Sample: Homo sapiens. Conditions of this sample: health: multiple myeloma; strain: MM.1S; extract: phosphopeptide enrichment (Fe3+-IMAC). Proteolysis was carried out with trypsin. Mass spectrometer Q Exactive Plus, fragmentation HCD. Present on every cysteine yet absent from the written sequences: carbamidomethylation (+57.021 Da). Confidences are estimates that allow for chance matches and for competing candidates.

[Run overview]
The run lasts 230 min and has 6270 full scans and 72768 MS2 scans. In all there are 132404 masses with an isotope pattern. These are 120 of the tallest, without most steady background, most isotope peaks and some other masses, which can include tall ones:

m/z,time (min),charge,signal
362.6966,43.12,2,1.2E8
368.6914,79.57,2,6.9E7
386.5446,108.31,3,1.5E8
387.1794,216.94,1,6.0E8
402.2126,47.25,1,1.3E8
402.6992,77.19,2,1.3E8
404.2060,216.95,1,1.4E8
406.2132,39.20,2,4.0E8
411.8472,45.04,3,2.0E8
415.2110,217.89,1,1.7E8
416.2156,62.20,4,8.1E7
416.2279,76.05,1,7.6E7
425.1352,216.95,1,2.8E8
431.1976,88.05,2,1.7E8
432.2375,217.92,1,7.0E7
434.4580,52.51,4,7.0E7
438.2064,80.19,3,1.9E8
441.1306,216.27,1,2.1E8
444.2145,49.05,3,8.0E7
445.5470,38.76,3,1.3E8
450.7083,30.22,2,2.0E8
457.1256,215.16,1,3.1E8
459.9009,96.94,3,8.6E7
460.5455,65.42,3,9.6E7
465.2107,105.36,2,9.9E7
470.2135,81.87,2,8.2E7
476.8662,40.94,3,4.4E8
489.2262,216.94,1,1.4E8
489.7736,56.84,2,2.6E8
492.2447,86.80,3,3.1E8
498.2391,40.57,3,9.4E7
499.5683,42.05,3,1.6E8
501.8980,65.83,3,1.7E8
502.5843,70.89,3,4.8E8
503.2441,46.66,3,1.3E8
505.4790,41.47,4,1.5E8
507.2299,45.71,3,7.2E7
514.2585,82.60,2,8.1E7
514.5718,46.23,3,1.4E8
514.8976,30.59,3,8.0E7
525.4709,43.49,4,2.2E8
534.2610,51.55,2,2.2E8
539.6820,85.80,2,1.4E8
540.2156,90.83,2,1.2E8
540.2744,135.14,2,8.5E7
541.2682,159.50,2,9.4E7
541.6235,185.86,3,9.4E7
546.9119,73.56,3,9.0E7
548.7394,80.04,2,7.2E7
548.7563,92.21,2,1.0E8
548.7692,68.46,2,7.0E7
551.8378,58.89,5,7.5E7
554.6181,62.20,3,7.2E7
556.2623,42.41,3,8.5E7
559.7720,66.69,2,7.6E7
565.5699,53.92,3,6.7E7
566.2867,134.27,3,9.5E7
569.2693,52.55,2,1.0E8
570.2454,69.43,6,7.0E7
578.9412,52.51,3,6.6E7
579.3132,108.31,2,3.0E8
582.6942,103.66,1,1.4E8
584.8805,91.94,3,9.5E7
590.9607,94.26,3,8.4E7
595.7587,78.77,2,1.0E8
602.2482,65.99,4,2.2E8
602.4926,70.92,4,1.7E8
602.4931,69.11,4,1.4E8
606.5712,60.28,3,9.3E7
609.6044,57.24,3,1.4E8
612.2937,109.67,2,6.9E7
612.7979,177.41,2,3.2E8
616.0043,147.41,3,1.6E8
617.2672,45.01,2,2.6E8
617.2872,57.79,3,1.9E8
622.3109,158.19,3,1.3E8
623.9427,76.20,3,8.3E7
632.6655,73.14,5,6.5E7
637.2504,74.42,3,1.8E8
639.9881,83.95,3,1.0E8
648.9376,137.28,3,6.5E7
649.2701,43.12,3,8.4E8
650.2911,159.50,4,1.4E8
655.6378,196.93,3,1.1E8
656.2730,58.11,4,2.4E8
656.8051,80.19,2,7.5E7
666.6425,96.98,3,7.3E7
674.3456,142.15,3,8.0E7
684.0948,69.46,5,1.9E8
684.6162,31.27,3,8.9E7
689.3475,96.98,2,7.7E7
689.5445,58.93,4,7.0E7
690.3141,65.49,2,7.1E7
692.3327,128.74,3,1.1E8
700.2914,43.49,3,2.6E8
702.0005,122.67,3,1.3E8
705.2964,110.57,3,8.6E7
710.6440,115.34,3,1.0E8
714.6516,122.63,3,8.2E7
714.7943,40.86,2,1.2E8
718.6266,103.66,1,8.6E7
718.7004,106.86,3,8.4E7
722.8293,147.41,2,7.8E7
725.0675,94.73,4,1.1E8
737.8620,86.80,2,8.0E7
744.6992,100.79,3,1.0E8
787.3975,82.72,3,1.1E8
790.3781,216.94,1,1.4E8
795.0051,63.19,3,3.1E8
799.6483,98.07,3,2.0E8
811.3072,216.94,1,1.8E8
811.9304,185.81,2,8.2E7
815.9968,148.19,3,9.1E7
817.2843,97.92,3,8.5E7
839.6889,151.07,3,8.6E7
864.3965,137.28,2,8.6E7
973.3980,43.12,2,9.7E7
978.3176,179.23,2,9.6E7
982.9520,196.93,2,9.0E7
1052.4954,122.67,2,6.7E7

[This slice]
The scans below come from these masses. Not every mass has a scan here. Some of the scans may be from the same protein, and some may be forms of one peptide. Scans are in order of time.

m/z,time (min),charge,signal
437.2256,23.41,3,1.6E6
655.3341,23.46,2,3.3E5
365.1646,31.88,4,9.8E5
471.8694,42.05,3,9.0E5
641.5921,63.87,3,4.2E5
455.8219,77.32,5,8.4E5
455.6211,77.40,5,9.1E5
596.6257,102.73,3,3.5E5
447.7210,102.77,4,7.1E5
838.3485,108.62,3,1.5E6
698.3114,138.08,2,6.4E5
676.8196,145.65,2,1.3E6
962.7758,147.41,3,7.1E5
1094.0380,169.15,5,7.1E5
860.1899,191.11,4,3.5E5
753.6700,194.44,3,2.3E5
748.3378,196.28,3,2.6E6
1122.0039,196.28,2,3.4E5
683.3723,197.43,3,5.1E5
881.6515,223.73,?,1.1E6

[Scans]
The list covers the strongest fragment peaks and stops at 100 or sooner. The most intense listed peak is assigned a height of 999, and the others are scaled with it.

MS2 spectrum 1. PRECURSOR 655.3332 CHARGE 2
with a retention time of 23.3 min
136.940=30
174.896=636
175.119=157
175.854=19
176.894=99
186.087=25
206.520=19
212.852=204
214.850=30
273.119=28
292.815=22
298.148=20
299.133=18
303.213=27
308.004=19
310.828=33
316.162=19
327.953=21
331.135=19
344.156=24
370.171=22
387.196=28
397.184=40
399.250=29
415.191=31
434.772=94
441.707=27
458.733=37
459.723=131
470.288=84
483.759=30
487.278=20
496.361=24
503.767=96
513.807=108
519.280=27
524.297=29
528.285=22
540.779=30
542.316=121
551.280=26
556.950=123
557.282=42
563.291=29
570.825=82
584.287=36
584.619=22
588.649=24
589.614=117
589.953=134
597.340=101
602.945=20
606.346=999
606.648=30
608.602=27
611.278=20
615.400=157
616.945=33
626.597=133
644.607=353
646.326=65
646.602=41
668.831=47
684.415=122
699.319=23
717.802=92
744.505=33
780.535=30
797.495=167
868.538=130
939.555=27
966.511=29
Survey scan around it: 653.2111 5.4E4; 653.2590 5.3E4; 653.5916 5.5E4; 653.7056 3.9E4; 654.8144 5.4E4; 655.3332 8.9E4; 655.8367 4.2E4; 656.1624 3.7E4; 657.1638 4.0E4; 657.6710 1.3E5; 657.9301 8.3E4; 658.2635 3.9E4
Ion assignments:
175.12 → y1
303.21 → y2
966.51 → y8
483.76 → y8++
519.28 → y9++
186.09 → b3
273.12 → b4
344.16 → b5
415.19 → b6
684.42 → y6-H3PO4
797.50 → y7-H3PO4
399.25 → y7-H3PO4++
868.54 → y8-H3PO4
434.77 → y8-H3PO4++
470.29 → y9-H3PO4++
513.81 → y10-H3PO4++
542.32 → y11-H3PO4++
570.83 → y12-H3PO4++
397.18 → b6-H2O
316.16 → a5
387.20 → a6
606.35 → p-H3PO4++
646.33 → p-H2O++
Candidates:
- AGGSAALS[Phospho]PSKKR: 98%
From: Histone H1.10 (H1-10, Q92522)

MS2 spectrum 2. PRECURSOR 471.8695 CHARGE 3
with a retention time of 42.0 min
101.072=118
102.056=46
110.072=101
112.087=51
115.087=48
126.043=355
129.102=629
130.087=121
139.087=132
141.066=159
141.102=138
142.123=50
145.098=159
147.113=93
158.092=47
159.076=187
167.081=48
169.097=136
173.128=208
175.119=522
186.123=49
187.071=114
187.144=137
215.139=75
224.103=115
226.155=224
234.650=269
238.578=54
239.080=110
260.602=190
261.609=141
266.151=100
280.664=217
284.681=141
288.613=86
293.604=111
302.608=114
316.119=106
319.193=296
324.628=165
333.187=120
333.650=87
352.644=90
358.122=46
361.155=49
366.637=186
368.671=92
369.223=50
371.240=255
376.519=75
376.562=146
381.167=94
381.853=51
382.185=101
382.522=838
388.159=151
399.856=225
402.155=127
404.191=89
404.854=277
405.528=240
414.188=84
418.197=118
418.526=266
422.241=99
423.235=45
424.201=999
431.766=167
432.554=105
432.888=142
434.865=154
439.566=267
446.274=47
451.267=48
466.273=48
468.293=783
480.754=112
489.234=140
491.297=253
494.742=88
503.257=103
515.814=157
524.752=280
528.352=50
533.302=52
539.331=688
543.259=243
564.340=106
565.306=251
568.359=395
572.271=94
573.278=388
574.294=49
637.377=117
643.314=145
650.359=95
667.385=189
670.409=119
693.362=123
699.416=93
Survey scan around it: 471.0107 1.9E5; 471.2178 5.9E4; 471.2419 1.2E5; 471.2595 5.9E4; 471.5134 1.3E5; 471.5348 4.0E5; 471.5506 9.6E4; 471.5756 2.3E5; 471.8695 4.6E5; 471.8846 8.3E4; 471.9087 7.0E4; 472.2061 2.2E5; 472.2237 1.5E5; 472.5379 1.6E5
Ion assignments: none
Candidates: no peptide assigned

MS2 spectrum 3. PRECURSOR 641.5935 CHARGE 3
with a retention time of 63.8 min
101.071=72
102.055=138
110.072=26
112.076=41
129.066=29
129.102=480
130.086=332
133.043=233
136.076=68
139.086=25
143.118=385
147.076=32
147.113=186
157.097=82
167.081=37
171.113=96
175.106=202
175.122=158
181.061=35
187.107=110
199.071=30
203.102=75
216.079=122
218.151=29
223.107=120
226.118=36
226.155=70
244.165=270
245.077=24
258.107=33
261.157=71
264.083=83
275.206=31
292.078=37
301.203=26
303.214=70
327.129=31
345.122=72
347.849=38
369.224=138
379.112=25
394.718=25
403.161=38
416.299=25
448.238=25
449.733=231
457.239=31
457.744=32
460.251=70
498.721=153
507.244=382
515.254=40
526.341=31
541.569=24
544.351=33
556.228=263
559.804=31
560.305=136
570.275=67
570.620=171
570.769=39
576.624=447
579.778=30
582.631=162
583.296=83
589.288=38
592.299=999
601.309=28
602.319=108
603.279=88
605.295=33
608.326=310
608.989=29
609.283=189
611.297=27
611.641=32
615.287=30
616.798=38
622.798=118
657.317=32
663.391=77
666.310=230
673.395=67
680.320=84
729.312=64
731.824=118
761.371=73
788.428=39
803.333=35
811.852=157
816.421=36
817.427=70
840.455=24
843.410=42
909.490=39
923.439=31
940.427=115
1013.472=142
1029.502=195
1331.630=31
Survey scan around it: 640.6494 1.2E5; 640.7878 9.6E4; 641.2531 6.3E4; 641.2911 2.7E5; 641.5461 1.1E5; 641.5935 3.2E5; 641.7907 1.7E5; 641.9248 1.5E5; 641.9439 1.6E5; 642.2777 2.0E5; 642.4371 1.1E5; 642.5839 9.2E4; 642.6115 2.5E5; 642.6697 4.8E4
Ion assignments:
175.12 → y1
303.21 → y2
416.30 → y3
544.35 → y4
673.40 → y5
788.43 → y6
394.72 → y6++
203.10 → b2
1029.50 → y9-H3PO4
515.25 → y9-H3PO4++
622.80 → y11-H3PO4++
1331.63 → y12-H3PO4
666.31 → y12-H3PO4++
731.82 → y13-H3PO4++
811.85 → y14-H3PO4++
345.12 → b3-H2O
175.11 → a2
101.07 → immonium Q
102.06 → immonium E
133.04 → immonium C(cam)
Candidates:
- TTCMSSQGS[Phospho]DDEQIKR: 98%
From: Septin-10 (SEPTIN10, Q9P0V9)

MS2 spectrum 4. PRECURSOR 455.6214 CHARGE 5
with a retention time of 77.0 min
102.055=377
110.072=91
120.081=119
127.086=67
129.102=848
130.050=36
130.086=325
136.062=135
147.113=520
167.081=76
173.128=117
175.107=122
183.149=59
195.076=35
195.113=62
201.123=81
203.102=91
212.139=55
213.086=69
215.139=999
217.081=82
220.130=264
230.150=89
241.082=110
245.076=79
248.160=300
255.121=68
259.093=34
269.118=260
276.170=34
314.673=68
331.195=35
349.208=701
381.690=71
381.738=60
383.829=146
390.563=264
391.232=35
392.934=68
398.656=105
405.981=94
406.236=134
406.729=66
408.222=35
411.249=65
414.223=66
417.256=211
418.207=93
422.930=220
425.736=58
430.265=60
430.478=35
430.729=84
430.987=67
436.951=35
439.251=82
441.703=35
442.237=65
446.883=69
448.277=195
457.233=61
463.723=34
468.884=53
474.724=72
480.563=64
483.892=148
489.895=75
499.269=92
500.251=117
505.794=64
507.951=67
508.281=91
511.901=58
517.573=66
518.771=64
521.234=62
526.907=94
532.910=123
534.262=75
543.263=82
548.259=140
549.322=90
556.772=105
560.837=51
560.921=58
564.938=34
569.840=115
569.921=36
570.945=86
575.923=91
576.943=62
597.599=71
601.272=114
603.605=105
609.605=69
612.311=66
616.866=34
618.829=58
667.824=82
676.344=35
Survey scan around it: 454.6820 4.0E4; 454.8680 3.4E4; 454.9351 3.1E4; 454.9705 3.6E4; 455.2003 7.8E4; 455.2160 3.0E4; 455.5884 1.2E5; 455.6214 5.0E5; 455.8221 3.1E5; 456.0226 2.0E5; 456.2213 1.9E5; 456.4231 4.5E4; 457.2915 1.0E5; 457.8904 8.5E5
Ion assignments: none
Candidates: unknown

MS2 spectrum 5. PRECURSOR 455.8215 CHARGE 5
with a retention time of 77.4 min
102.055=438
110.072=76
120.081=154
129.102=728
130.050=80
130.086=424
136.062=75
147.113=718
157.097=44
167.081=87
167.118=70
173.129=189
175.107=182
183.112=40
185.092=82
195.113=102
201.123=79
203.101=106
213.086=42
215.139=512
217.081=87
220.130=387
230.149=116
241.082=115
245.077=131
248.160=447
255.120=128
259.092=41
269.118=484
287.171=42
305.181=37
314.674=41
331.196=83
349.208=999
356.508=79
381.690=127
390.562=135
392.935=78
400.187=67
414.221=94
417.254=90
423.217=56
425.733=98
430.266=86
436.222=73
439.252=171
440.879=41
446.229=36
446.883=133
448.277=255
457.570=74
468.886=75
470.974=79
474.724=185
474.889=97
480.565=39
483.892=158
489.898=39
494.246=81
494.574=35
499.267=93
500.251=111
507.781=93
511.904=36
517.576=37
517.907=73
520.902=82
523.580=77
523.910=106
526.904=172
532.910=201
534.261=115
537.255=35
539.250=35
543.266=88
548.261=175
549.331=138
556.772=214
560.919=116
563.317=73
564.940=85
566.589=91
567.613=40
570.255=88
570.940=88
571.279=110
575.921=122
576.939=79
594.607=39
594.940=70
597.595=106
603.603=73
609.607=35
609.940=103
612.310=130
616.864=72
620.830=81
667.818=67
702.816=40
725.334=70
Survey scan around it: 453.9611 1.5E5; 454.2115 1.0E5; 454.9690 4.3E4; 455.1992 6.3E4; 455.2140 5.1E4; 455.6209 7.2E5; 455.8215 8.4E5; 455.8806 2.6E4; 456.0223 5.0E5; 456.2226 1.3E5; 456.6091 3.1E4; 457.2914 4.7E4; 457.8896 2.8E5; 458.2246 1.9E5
Ion assignments: none
Candidates: not identified

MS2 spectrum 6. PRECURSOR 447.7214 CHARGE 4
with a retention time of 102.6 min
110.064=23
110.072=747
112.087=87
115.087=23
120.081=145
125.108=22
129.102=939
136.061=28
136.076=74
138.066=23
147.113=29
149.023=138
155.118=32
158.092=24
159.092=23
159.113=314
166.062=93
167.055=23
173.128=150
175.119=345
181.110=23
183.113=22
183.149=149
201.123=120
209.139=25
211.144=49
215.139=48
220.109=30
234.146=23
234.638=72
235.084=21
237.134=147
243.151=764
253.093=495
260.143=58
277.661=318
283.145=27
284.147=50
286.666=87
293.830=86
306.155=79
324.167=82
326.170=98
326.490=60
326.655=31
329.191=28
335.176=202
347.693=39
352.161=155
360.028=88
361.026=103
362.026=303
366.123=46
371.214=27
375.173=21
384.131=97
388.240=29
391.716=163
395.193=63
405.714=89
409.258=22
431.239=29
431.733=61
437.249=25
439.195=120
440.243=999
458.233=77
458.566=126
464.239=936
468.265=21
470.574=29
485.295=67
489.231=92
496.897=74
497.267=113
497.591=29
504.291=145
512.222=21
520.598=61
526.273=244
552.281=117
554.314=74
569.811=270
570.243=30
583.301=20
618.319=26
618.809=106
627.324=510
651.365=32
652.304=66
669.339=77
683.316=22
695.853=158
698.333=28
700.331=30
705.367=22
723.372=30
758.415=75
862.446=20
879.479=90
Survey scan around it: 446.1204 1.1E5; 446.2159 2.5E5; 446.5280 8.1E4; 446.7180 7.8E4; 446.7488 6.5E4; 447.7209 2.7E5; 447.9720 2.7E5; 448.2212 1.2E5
Ion assignments:
175.12 → y1
388.24 → y3
485.30 → y4
243.15 → y4++
326.66 → y5++
489.23 → y8++
326.49 → y8+++
618.81 → y10++
496.90 → y12+++
201.12 → b2
437.25 → b4
552.28 → b5
683.32 → b6
158.09 → y1-NH3
371.21 → y3-NH3
468.27 → y4-NH3
234.64 → y4-NH3++
554.31 → y5-H3PO4
277.66 → y5-H3PO4++
669.34 → y6-H3PO4
335.18 → y6-H3PO4++
391.72 → y7-H3PO4++
879.48 → y8-H3PO4
440.24 → y8-H3PO4++
504.29 → y9-H3PO4++
569.81 → y10-H3PO4++
627.32 → y11-H3PO4++
695.85 → y12-H3PO4++
183.11 → b2-H2O
173.13 → a2
409.26 → a4
183.15 → int(PL-CO)
209.14 → int(VH-CO)
211.14 → int(PL)
237.13 → int(VH)
253.09 → int(HD)
260.14 → int(MK)
306.16 → int(SVH-H2O)
324.17 → int(SVH)
326.17 → int(PLD)
352.16 → int(VHD)
375.17 → int(DMK)
384.13 → int(HDM)
439.20 → int(SVHD)
110.07 → immonium H
112.09 → immonium R-NH3
Candidates:
- LSVHDMKPLDS[Phospho]PGRR: 99%
From: Thyroid receptor-interacting protein 11 (TRIP11, Q15643)

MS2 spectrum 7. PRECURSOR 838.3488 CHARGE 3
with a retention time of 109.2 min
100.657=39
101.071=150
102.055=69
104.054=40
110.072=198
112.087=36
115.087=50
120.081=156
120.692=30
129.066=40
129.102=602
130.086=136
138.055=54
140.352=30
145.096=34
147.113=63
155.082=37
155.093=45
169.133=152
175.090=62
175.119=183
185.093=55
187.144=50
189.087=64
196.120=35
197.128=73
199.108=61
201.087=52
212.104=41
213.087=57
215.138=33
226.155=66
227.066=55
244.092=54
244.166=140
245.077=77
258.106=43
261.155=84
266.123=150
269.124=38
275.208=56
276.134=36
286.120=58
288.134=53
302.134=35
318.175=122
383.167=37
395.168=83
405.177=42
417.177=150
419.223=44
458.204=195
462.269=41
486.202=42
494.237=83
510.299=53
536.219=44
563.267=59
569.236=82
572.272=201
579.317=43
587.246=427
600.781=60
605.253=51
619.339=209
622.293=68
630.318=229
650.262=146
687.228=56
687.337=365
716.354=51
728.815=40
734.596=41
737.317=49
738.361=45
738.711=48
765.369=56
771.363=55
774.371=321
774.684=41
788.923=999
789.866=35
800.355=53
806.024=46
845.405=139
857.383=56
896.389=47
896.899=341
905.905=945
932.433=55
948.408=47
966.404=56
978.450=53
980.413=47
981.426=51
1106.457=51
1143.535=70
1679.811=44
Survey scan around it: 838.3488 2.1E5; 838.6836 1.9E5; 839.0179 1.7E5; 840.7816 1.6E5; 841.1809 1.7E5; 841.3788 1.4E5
Ion assignments:
147.11 → y1
261.16 → y3
318.18 → y4
419.22 → y5
630.32 → y8
687.34 → y9
774.37 → y10
845.41 → y11
932.43 → y12
1143.54 → y15
572.27 → y15++
600.78 → y16++
800.36 → y23++
857.38 → y25++
905.91 → y26++
189.09 → b2
129.10 → y1-H2O
130.09 → y1-NH3
458.20 → y12-NH3++
563.27 → y15-H2O++
896.90 → y26-H2O++
258.11 → b3-H3PO4
405.18 → b4-H3PO4
605.25 → b6-H3PO4
212.10 → int(PGG)
269.12 → int(PGGG)
383.17 → int(PGGGGG)
102.06 → immonium E
120.08 → immonium F
Candidates:
- TSS[Phospho]FAEPGGGGGGGGGGPGGSASGPGGTGGGK: 85%
- TS[Phospho]SFAEPGGGGGGGGGGPGGSASGPGGTGGGK: 10%
From: Glycogen synthase kinase-3 alpha (GSK3A, P49840)

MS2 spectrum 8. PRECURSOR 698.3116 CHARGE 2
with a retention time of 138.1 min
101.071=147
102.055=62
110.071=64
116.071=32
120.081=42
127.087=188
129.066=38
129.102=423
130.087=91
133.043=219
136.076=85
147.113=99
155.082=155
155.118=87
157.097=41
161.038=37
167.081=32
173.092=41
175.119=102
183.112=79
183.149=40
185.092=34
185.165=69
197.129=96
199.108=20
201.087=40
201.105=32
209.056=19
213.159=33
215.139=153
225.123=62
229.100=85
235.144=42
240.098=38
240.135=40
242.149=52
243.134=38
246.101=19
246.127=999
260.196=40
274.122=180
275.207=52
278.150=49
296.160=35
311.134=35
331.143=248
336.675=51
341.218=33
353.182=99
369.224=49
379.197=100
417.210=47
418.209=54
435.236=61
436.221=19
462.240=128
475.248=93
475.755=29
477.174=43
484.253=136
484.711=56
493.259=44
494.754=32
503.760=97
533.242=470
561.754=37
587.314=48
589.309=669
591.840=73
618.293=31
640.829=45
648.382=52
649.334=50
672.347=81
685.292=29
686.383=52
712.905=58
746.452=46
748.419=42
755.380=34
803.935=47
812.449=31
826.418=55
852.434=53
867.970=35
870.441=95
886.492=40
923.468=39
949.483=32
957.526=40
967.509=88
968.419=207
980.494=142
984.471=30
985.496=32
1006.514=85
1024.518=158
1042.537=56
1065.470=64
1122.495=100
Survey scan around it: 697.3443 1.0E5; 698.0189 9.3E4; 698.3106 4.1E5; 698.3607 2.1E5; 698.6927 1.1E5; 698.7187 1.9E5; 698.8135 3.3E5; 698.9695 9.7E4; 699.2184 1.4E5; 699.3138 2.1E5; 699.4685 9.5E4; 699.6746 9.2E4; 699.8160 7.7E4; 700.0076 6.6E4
Ion assignments:
175.12 → y1
435.24 → y3
589.31 → y5
968.42 → y8
484.71 → y8++
1065.47 → y9
533.24 → y9++
1122.50 → y10
561.75 → y10++
618.29 → y11++
274.12 → b2
331.14 → b3
418.21 → y3-NH3
672.35 → y6-H3PO4
336.68 → y6-H3PO4++
870.44 → y8-H3PO4
484.25 → y9-H3PO4++
1024.52 → y10-H3PO4
133.04 → a1
246.13 → a2
127.09 → int(GP-CO)
155.08 → int(GP)
199.11 → int(PT)
278.15 → int(PPT-H2O)
296.16 → int(PPT)
353.18 → int(GPPT)
477.17 → int(PPTT[Phospho])
136.08 → immonium Y
Candidates:
- CLGPPTT[Phospho]PGPYR: 98%
From: DNA-3-methyladenine glycosylase (MPG, P29372)

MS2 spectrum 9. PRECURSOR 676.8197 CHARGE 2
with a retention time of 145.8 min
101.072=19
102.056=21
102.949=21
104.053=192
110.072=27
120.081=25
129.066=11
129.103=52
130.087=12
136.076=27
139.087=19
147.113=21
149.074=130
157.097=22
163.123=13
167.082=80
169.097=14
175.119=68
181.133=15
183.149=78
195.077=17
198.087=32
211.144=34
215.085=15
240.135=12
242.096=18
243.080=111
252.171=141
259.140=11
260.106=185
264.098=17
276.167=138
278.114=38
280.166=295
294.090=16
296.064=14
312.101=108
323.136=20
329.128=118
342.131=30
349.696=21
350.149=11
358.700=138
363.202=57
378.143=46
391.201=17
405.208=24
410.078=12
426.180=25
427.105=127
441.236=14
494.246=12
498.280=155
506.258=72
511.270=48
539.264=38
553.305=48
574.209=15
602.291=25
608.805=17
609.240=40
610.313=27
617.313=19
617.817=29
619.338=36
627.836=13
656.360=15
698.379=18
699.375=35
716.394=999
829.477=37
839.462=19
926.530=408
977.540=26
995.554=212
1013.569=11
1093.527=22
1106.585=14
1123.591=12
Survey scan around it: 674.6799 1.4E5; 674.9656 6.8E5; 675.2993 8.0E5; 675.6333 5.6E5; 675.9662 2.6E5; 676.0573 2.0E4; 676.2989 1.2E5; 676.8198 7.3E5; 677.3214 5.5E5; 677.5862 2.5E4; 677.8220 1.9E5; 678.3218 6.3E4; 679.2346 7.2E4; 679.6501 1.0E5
Ion assignments: none
Candidates: unidentified

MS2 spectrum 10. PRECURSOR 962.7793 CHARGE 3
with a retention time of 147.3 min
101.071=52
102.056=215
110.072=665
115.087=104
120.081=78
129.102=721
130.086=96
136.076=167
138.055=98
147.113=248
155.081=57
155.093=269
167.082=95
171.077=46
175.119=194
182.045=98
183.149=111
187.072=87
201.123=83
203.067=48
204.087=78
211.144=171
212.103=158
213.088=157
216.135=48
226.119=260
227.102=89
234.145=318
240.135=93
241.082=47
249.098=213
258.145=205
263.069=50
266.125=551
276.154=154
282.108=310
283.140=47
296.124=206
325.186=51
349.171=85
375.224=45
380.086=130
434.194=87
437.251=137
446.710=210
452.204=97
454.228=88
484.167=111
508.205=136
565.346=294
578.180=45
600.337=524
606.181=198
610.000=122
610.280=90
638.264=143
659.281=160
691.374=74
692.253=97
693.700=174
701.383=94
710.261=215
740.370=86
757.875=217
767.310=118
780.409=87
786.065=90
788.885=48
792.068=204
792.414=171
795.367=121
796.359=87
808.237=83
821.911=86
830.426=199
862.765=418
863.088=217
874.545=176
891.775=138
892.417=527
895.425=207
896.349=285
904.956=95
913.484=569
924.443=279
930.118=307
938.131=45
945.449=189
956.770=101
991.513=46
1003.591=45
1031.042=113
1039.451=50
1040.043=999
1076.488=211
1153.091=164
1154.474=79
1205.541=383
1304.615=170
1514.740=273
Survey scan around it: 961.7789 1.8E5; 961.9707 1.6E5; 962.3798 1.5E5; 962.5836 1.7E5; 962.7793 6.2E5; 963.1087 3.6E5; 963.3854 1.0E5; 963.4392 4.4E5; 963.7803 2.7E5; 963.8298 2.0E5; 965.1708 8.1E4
Ion assignments:
147.11 → y1
276.15 → y2
375.22 → y3
600.34 → y5
701.38 → y6
830.43 → y7
945.45 → y8
1076.49 → y9
1205.54 → y10
1304.62 → y11
1514.74 → y13
757.88 → y13++
821.91 → y14++
991.51 → y17++
1040.04 → y18++
1153.09 → y20++
895.43 → y23+++
203.07 → b2
808.24 → b7
129.10 → y1-H2O
130.09 → y1-NH3
258.15 → y2-H2O
1031.04 → y18-H2O++
282.11 → b3-H2O
484.17 → b5-H3PO4
710.26 → b7-H3PO4
792.41 → b15-H3PO4++
930.12 → p-H3PO4+++
956.77 → p-H2O+++
325.19 → int(PQV)
380.09 → int(PDS[Phospho])
437.25 → int(PPNK)
454.23 → int(PQVE)
565.35 → int(PPNKK)
606.18 → int(PDS[Phospho]PE)
101.07 → immonium Q
102.06 → immonium E
Candidates:
- DSPDS[Phospho]PEPPNKKPLVEMDETPQVEK: 85%
- DS[Phospho]PDSPEPPNKKPLVEMDETPQVEK: 15%
From: Integrator complex subunit 13 (INTS13, Q9NVM9)

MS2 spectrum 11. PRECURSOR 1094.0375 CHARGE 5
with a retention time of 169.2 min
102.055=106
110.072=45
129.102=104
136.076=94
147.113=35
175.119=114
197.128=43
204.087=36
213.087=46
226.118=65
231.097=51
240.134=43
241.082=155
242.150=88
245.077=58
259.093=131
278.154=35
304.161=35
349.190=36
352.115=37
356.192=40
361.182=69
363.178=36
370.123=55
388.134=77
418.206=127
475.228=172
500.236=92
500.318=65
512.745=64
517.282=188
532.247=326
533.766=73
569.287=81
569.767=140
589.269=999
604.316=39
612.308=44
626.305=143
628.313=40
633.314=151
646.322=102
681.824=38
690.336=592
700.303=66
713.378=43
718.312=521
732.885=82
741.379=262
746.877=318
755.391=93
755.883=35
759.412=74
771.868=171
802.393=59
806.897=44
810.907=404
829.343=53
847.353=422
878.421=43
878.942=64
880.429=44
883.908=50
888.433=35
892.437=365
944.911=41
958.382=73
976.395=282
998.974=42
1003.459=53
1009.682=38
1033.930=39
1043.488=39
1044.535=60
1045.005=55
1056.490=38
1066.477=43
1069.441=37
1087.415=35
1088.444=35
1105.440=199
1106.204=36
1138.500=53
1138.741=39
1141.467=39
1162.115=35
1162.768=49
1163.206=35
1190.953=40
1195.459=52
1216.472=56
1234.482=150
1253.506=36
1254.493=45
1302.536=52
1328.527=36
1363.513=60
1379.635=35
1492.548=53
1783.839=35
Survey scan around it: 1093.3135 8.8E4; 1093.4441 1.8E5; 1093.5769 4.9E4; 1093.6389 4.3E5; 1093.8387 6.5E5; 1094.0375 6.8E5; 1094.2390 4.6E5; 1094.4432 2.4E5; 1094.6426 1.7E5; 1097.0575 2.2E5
Ion assignments: none
Candidates: unknown

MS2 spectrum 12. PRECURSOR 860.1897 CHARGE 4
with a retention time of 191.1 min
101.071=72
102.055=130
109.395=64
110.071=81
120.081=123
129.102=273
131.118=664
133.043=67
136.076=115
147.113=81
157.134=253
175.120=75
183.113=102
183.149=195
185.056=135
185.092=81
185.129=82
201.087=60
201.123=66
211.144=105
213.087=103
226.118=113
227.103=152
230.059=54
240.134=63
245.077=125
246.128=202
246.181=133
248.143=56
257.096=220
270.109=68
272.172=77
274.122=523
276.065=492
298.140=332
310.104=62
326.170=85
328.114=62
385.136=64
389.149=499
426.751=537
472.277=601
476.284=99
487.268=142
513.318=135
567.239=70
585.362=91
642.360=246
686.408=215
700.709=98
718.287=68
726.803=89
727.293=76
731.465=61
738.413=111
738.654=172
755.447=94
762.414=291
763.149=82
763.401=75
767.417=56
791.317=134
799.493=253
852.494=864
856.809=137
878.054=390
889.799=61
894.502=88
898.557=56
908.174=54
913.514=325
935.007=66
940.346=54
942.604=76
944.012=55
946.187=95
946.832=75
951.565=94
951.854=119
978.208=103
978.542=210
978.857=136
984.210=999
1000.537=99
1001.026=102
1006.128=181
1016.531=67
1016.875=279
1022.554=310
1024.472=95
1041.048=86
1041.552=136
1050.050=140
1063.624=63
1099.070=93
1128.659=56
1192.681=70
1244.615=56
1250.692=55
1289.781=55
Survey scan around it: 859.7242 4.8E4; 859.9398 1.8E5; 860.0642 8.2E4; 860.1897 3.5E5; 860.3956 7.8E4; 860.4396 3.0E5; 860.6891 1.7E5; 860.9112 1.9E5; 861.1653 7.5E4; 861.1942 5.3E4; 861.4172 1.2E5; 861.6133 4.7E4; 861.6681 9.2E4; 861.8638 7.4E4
Ion assignments:
175.12 → y1
272.17 → y2
513.32 → y4
642.36 → y5
755.45 → y6
852.49 → y7
426.75 → y7++
951.57 → y8
476.28 → y8++
1289.78 → y11
878.05 → y15++
1006.13 → y17++
1192.68 → y20++
946.19 → y24+++
1016.88 → y26+++
274.12 → b2
389.15 → b3
738.41 → y6-NH3
246.13 → a2
270.11 → int(PDG)
328.11 → int(DPD)
385.14 → int(DPDG)
101.07 → immonium Q
102.06 → immonium E
133.04 → immonium C(cam)
Candidates:
- LCDPDGLS[Phospho]DEEDQKPVRLPLKVPIELQPR as its M+1 isotope: 95%
From: Protein cramped-like (CRAMP1, Q96RY5)

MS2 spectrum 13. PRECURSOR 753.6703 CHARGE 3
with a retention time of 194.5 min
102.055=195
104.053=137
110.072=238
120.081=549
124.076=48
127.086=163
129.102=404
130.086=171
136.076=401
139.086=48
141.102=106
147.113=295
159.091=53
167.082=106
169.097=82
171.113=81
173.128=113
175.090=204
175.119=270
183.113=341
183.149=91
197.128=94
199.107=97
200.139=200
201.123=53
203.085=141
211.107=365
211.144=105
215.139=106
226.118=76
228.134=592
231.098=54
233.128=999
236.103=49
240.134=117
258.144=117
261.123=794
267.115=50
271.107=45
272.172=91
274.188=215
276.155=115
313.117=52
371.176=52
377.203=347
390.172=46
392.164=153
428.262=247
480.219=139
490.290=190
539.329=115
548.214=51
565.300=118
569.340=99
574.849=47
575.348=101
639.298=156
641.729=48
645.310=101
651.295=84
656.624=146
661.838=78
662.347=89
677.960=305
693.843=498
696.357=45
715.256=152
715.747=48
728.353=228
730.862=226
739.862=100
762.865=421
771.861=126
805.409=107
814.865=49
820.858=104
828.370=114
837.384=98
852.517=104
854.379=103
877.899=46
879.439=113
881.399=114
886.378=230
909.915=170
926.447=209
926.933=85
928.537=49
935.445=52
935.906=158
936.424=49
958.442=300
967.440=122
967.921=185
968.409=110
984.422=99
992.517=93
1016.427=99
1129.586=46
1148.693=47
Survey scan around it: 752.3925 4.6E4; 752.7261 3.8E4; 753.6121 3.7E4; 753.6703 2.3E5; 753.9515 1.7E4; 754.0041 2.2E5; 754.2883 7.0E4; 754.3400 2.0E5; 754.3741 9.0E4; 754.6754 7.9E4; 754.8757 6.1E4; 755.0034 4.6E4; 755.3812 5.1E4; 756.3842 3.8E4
Ion assignments:
147.11 → y1
276.16 → y2
377.20 → y3
490.29 → y4
879.44 → y7
1129.59 → y9
565.30 → y9++
645.31 → y10++
693.84 → y11++
820.86 → y13++
886.38 → y14++
967.92 → y15++
1016.43 → y16++
677.96 → y16+++
228.13 → b2
129.10 → y1-H2O
130.09 → y1-NH3
258.14 → y2-H2O
928.54 → y8-CH4SO
661.84 → y11-CH4SO++
728.35 → y12-H3PO4++
771.86 → y13-H3PO4++
837.38 → y14-H3PO4++
854.38 → y14-CH4SO++
935.91 → y15-CH4SO++
967.44 → y16-H3PO4++
211.11 → b2-NH3
200.14 → a2
390.17 → int(IEM[Oxidation])
392.16 → int(PYM)
102.06 → immonium E
104.05 → immonium M
110.07 → immonium H
136.08 → immonium Y
Candidates:
- INPYMSS[Phospho]PCHIEM[Oxidation]ILTEK: 95%
From: Large ribosomal subunit protein uL22 (RPL17, P18621)

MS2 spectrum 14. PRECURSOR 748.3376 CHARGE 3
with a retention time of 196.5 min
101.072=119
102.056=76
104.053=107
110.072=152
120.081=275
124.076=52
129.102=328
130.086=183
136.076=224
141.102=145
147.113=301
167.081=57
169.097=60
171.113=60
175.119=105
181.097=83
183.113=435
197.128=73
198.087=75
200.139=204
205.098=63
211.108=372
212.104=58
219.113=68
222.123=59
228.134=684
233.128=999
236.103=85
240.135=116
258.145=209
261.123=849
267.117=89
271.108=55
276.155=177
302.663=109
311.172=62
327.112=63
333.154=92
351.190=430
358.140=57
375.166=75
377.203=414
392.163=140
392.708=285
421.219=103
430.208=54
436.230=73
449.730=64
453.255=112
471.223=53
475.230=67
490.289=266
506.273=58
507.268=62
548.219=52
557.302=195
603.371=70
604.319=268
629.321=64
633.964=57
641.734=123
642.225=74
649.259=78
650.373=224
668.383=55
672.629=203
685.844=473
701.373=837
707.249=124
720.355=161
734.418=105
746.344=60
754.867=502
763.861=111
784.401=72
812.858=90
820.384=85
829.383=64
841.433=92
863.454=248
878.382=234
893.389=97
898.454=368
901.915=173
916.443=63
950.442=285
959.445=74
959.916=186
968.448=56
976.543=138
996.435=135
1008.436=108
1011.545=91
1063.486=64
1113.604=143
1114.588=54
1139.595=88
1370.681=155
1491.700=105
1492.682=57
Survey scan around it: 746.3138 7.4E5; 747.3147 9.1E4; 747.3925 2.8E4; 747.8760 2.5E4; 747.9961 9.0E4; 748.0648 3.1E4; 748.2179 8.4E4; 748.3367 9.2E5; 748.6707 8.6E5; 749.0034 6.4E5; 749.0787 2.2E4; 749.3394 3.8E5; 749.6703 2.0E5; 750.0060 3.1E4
Compared with scan 13, the neutral mass is about 16.00 Da lighter. The peaks in common include that scan's b2, y1, y2, y3 and y4. Moved by the same mass, divided by the ion's charge: scan 13's y7 to 863.45, y9 to 1113.60, y9++ to 557.30, y11++ to 685.84, y13++ to 812.86.
Ion assignments:
147.11 → y1
276.16 → y2
377.20 → y3
490.29 → y4
603.37 → y5
734.42 → y6
863.45 → y7
976.54 → y8
1113.60 → y9
557.30 → y9++
1370.68 → y11
685.84 → y11++
812.86 → y13++
878.38 → y14++
959.92 → y15++
1008.44 → y16++
672.63 → y16+++
228.13 → b2
129.10 → y1-H2O
130.09 → y1-NH3
258.15 → y2-H2O
720.36 → y12-H3PO4++
829.38 → y14-H3PO4++
959.45 → y16-H3PO4++
211.11 → b2-NH3
471.22 → b4-NH3
200.14 → a2
375.17 → int(NPY)
392.16 → int(PYM)
102.06 → immonium E
104.05 → immonium M
110.07 → immonium H
136.08 → immonium Y
Candidates:
- INPYMSS[Phospho]PCHIEMILTEK: 98%
From: Large ribosomal subunit protein uL22 (RPL17, P18621)

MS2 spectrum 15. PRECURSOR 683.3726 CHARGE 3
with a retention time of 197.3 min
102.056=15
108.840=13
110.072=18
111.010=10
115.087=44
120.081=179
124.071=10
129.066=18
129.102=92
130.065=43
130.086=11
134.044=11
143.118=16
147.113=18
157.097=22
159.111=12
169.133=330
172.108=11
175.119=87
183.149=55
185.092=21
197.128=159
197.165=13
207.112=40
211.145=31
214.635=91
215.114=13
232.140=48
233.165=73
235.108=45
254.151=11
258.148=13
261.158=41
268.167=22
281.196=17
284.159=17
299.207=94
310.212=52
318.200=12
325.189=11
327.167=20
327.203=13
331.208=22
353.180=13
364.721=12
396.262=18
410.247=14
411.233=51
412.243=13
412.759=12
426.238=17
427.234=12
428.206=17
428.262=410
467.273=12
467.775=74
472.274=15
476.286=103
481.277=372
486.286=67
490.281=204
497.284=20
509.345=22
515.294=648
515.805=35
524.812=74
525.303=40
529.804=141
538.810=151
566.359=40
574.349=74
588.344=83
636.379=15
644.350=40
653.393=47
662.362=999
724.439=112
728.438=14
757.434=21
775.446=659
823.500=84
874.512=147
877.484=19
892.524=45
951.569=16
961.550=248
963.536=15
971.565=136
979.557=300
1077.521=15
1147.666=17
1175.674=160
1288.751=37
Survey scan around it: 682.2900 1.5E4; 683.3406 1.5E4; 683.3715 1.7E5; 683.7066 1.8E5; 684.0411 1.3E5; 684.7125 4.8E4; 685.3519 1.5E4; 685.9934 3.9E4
Ion assignments:
175.12 → y1
232.14 → y2
331.21 → y3
428.26 → y4
214.64 → y4++
515.29 → y5
258.15 → y5++
662.36 → y6
775.45 → y7
874.51 → y8
971.57 → y9
486.29 → y9++
529.80 → y10++
299.21 → b3
396.26 → b4
509.35 → b5
566.36 → b6
653.39 → b7
327.20 → b7++
724.44 → b8
823.50 → b9
215.11 → y2-NH3
411.23 → y4-NH3
497.28 → y5-H2O
644.35 → y6-H2O
757.43 → y7-H2O
281.20 → b3-H2O
318.20 → b7-H2O++
892.52 → b10-H3PO4
979.56 → b11-H3PO4
490.28 → b11-H3PO4++
538.81 → b12-H3PO4++
1175.67 → b13-H3PO4
588.34 → b13-H3PO4++
1288.75 → b14-H3PO4
129.10 → int(VG-CO)
157.10 → int(VG)
169.13 → int(PV-CO)
183.15 → int(LP-CO)
185.09 → int(SP)
197.13 → int(PV)
207.11 → int(FS-CO)
211.15 → int(LP)
233.17 → int(LF-CO)
235.11 → int(FS)
254.15 → int(PVG)
261.16 → int(LF)
268.17 → int(GLP)
284.16 → int(SPV)
310.21 → int(PVL)
525.30 → int(PLGSAV)
120.08 → immonium F
Candidates:
- KGLPLGSAVS[Phospho]SPVLFSPVGR: 85%
- KGLPLGSAVSS[Phospho]PVLFSPVGR: 10%
From: Nuclear pore complex protein Nup133 (NUP133, Q8WUM0)

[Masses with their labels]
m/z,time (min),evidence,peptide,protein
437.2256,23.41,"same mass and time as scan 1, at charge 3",AGGSAALS[Phospho]PSKKR,H1-10
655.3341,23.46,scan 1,AGGSAALS[Phospho]PSKKR,H1-10
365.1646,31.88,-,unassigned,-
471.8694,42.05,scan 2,unassigned,-
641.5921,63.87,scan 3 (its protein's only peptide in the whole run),TTCMSSQGS[Phospho]DDEQIKR,SEPTIN10 (rests on one peptide)
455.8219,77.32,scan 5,unassigned,-
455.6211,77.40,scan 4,unassigned,-
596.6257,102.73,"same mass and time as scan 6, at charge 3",LSVHDMKPLDS[Phospho]PGRR,TRIP11
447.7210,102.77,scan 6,LSVHDMKPLDS[Phospho]PGRR,TRIP11
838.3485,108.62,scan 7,TSS[Phospho]FAEPGGGGGGGGGGPGGSASGPGGTGGGK (site uncertain),GSK3A
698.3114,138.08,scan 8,CLGPPTT[Phospho]PGPYR,MPG
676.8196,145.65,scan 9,unassigned,-
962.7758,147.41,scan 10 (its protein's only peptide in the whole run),DSPDS[Phospho]PEPPNKKPLVEMDETPQVEK (site uncertain),INTS13 (rests on one peptide)
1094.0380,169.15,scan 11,unassigned,-
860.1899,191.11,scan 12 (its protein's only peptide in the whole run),LCDPDGLS[Phospho]DEEDQKPVRLPLKVPIELQPR as its M+1 isotope,CRAMP1 (rests on one peptide)
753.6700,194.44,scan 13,INPYMSS[Phospho]PCHIEM[Oxidation]ILTEK,RPL17
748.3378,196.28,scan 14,INPYMSS[Phospho]PCHIEMILTEK,RPL17
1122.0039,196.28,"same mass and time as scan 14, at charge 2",INPYMSS[Phospho]PCHIEMILTEK,RPL17
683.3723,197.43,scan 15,KGLPLGSAVS[Phospho]SPVLFSPVGR (site uncertain),NUP133
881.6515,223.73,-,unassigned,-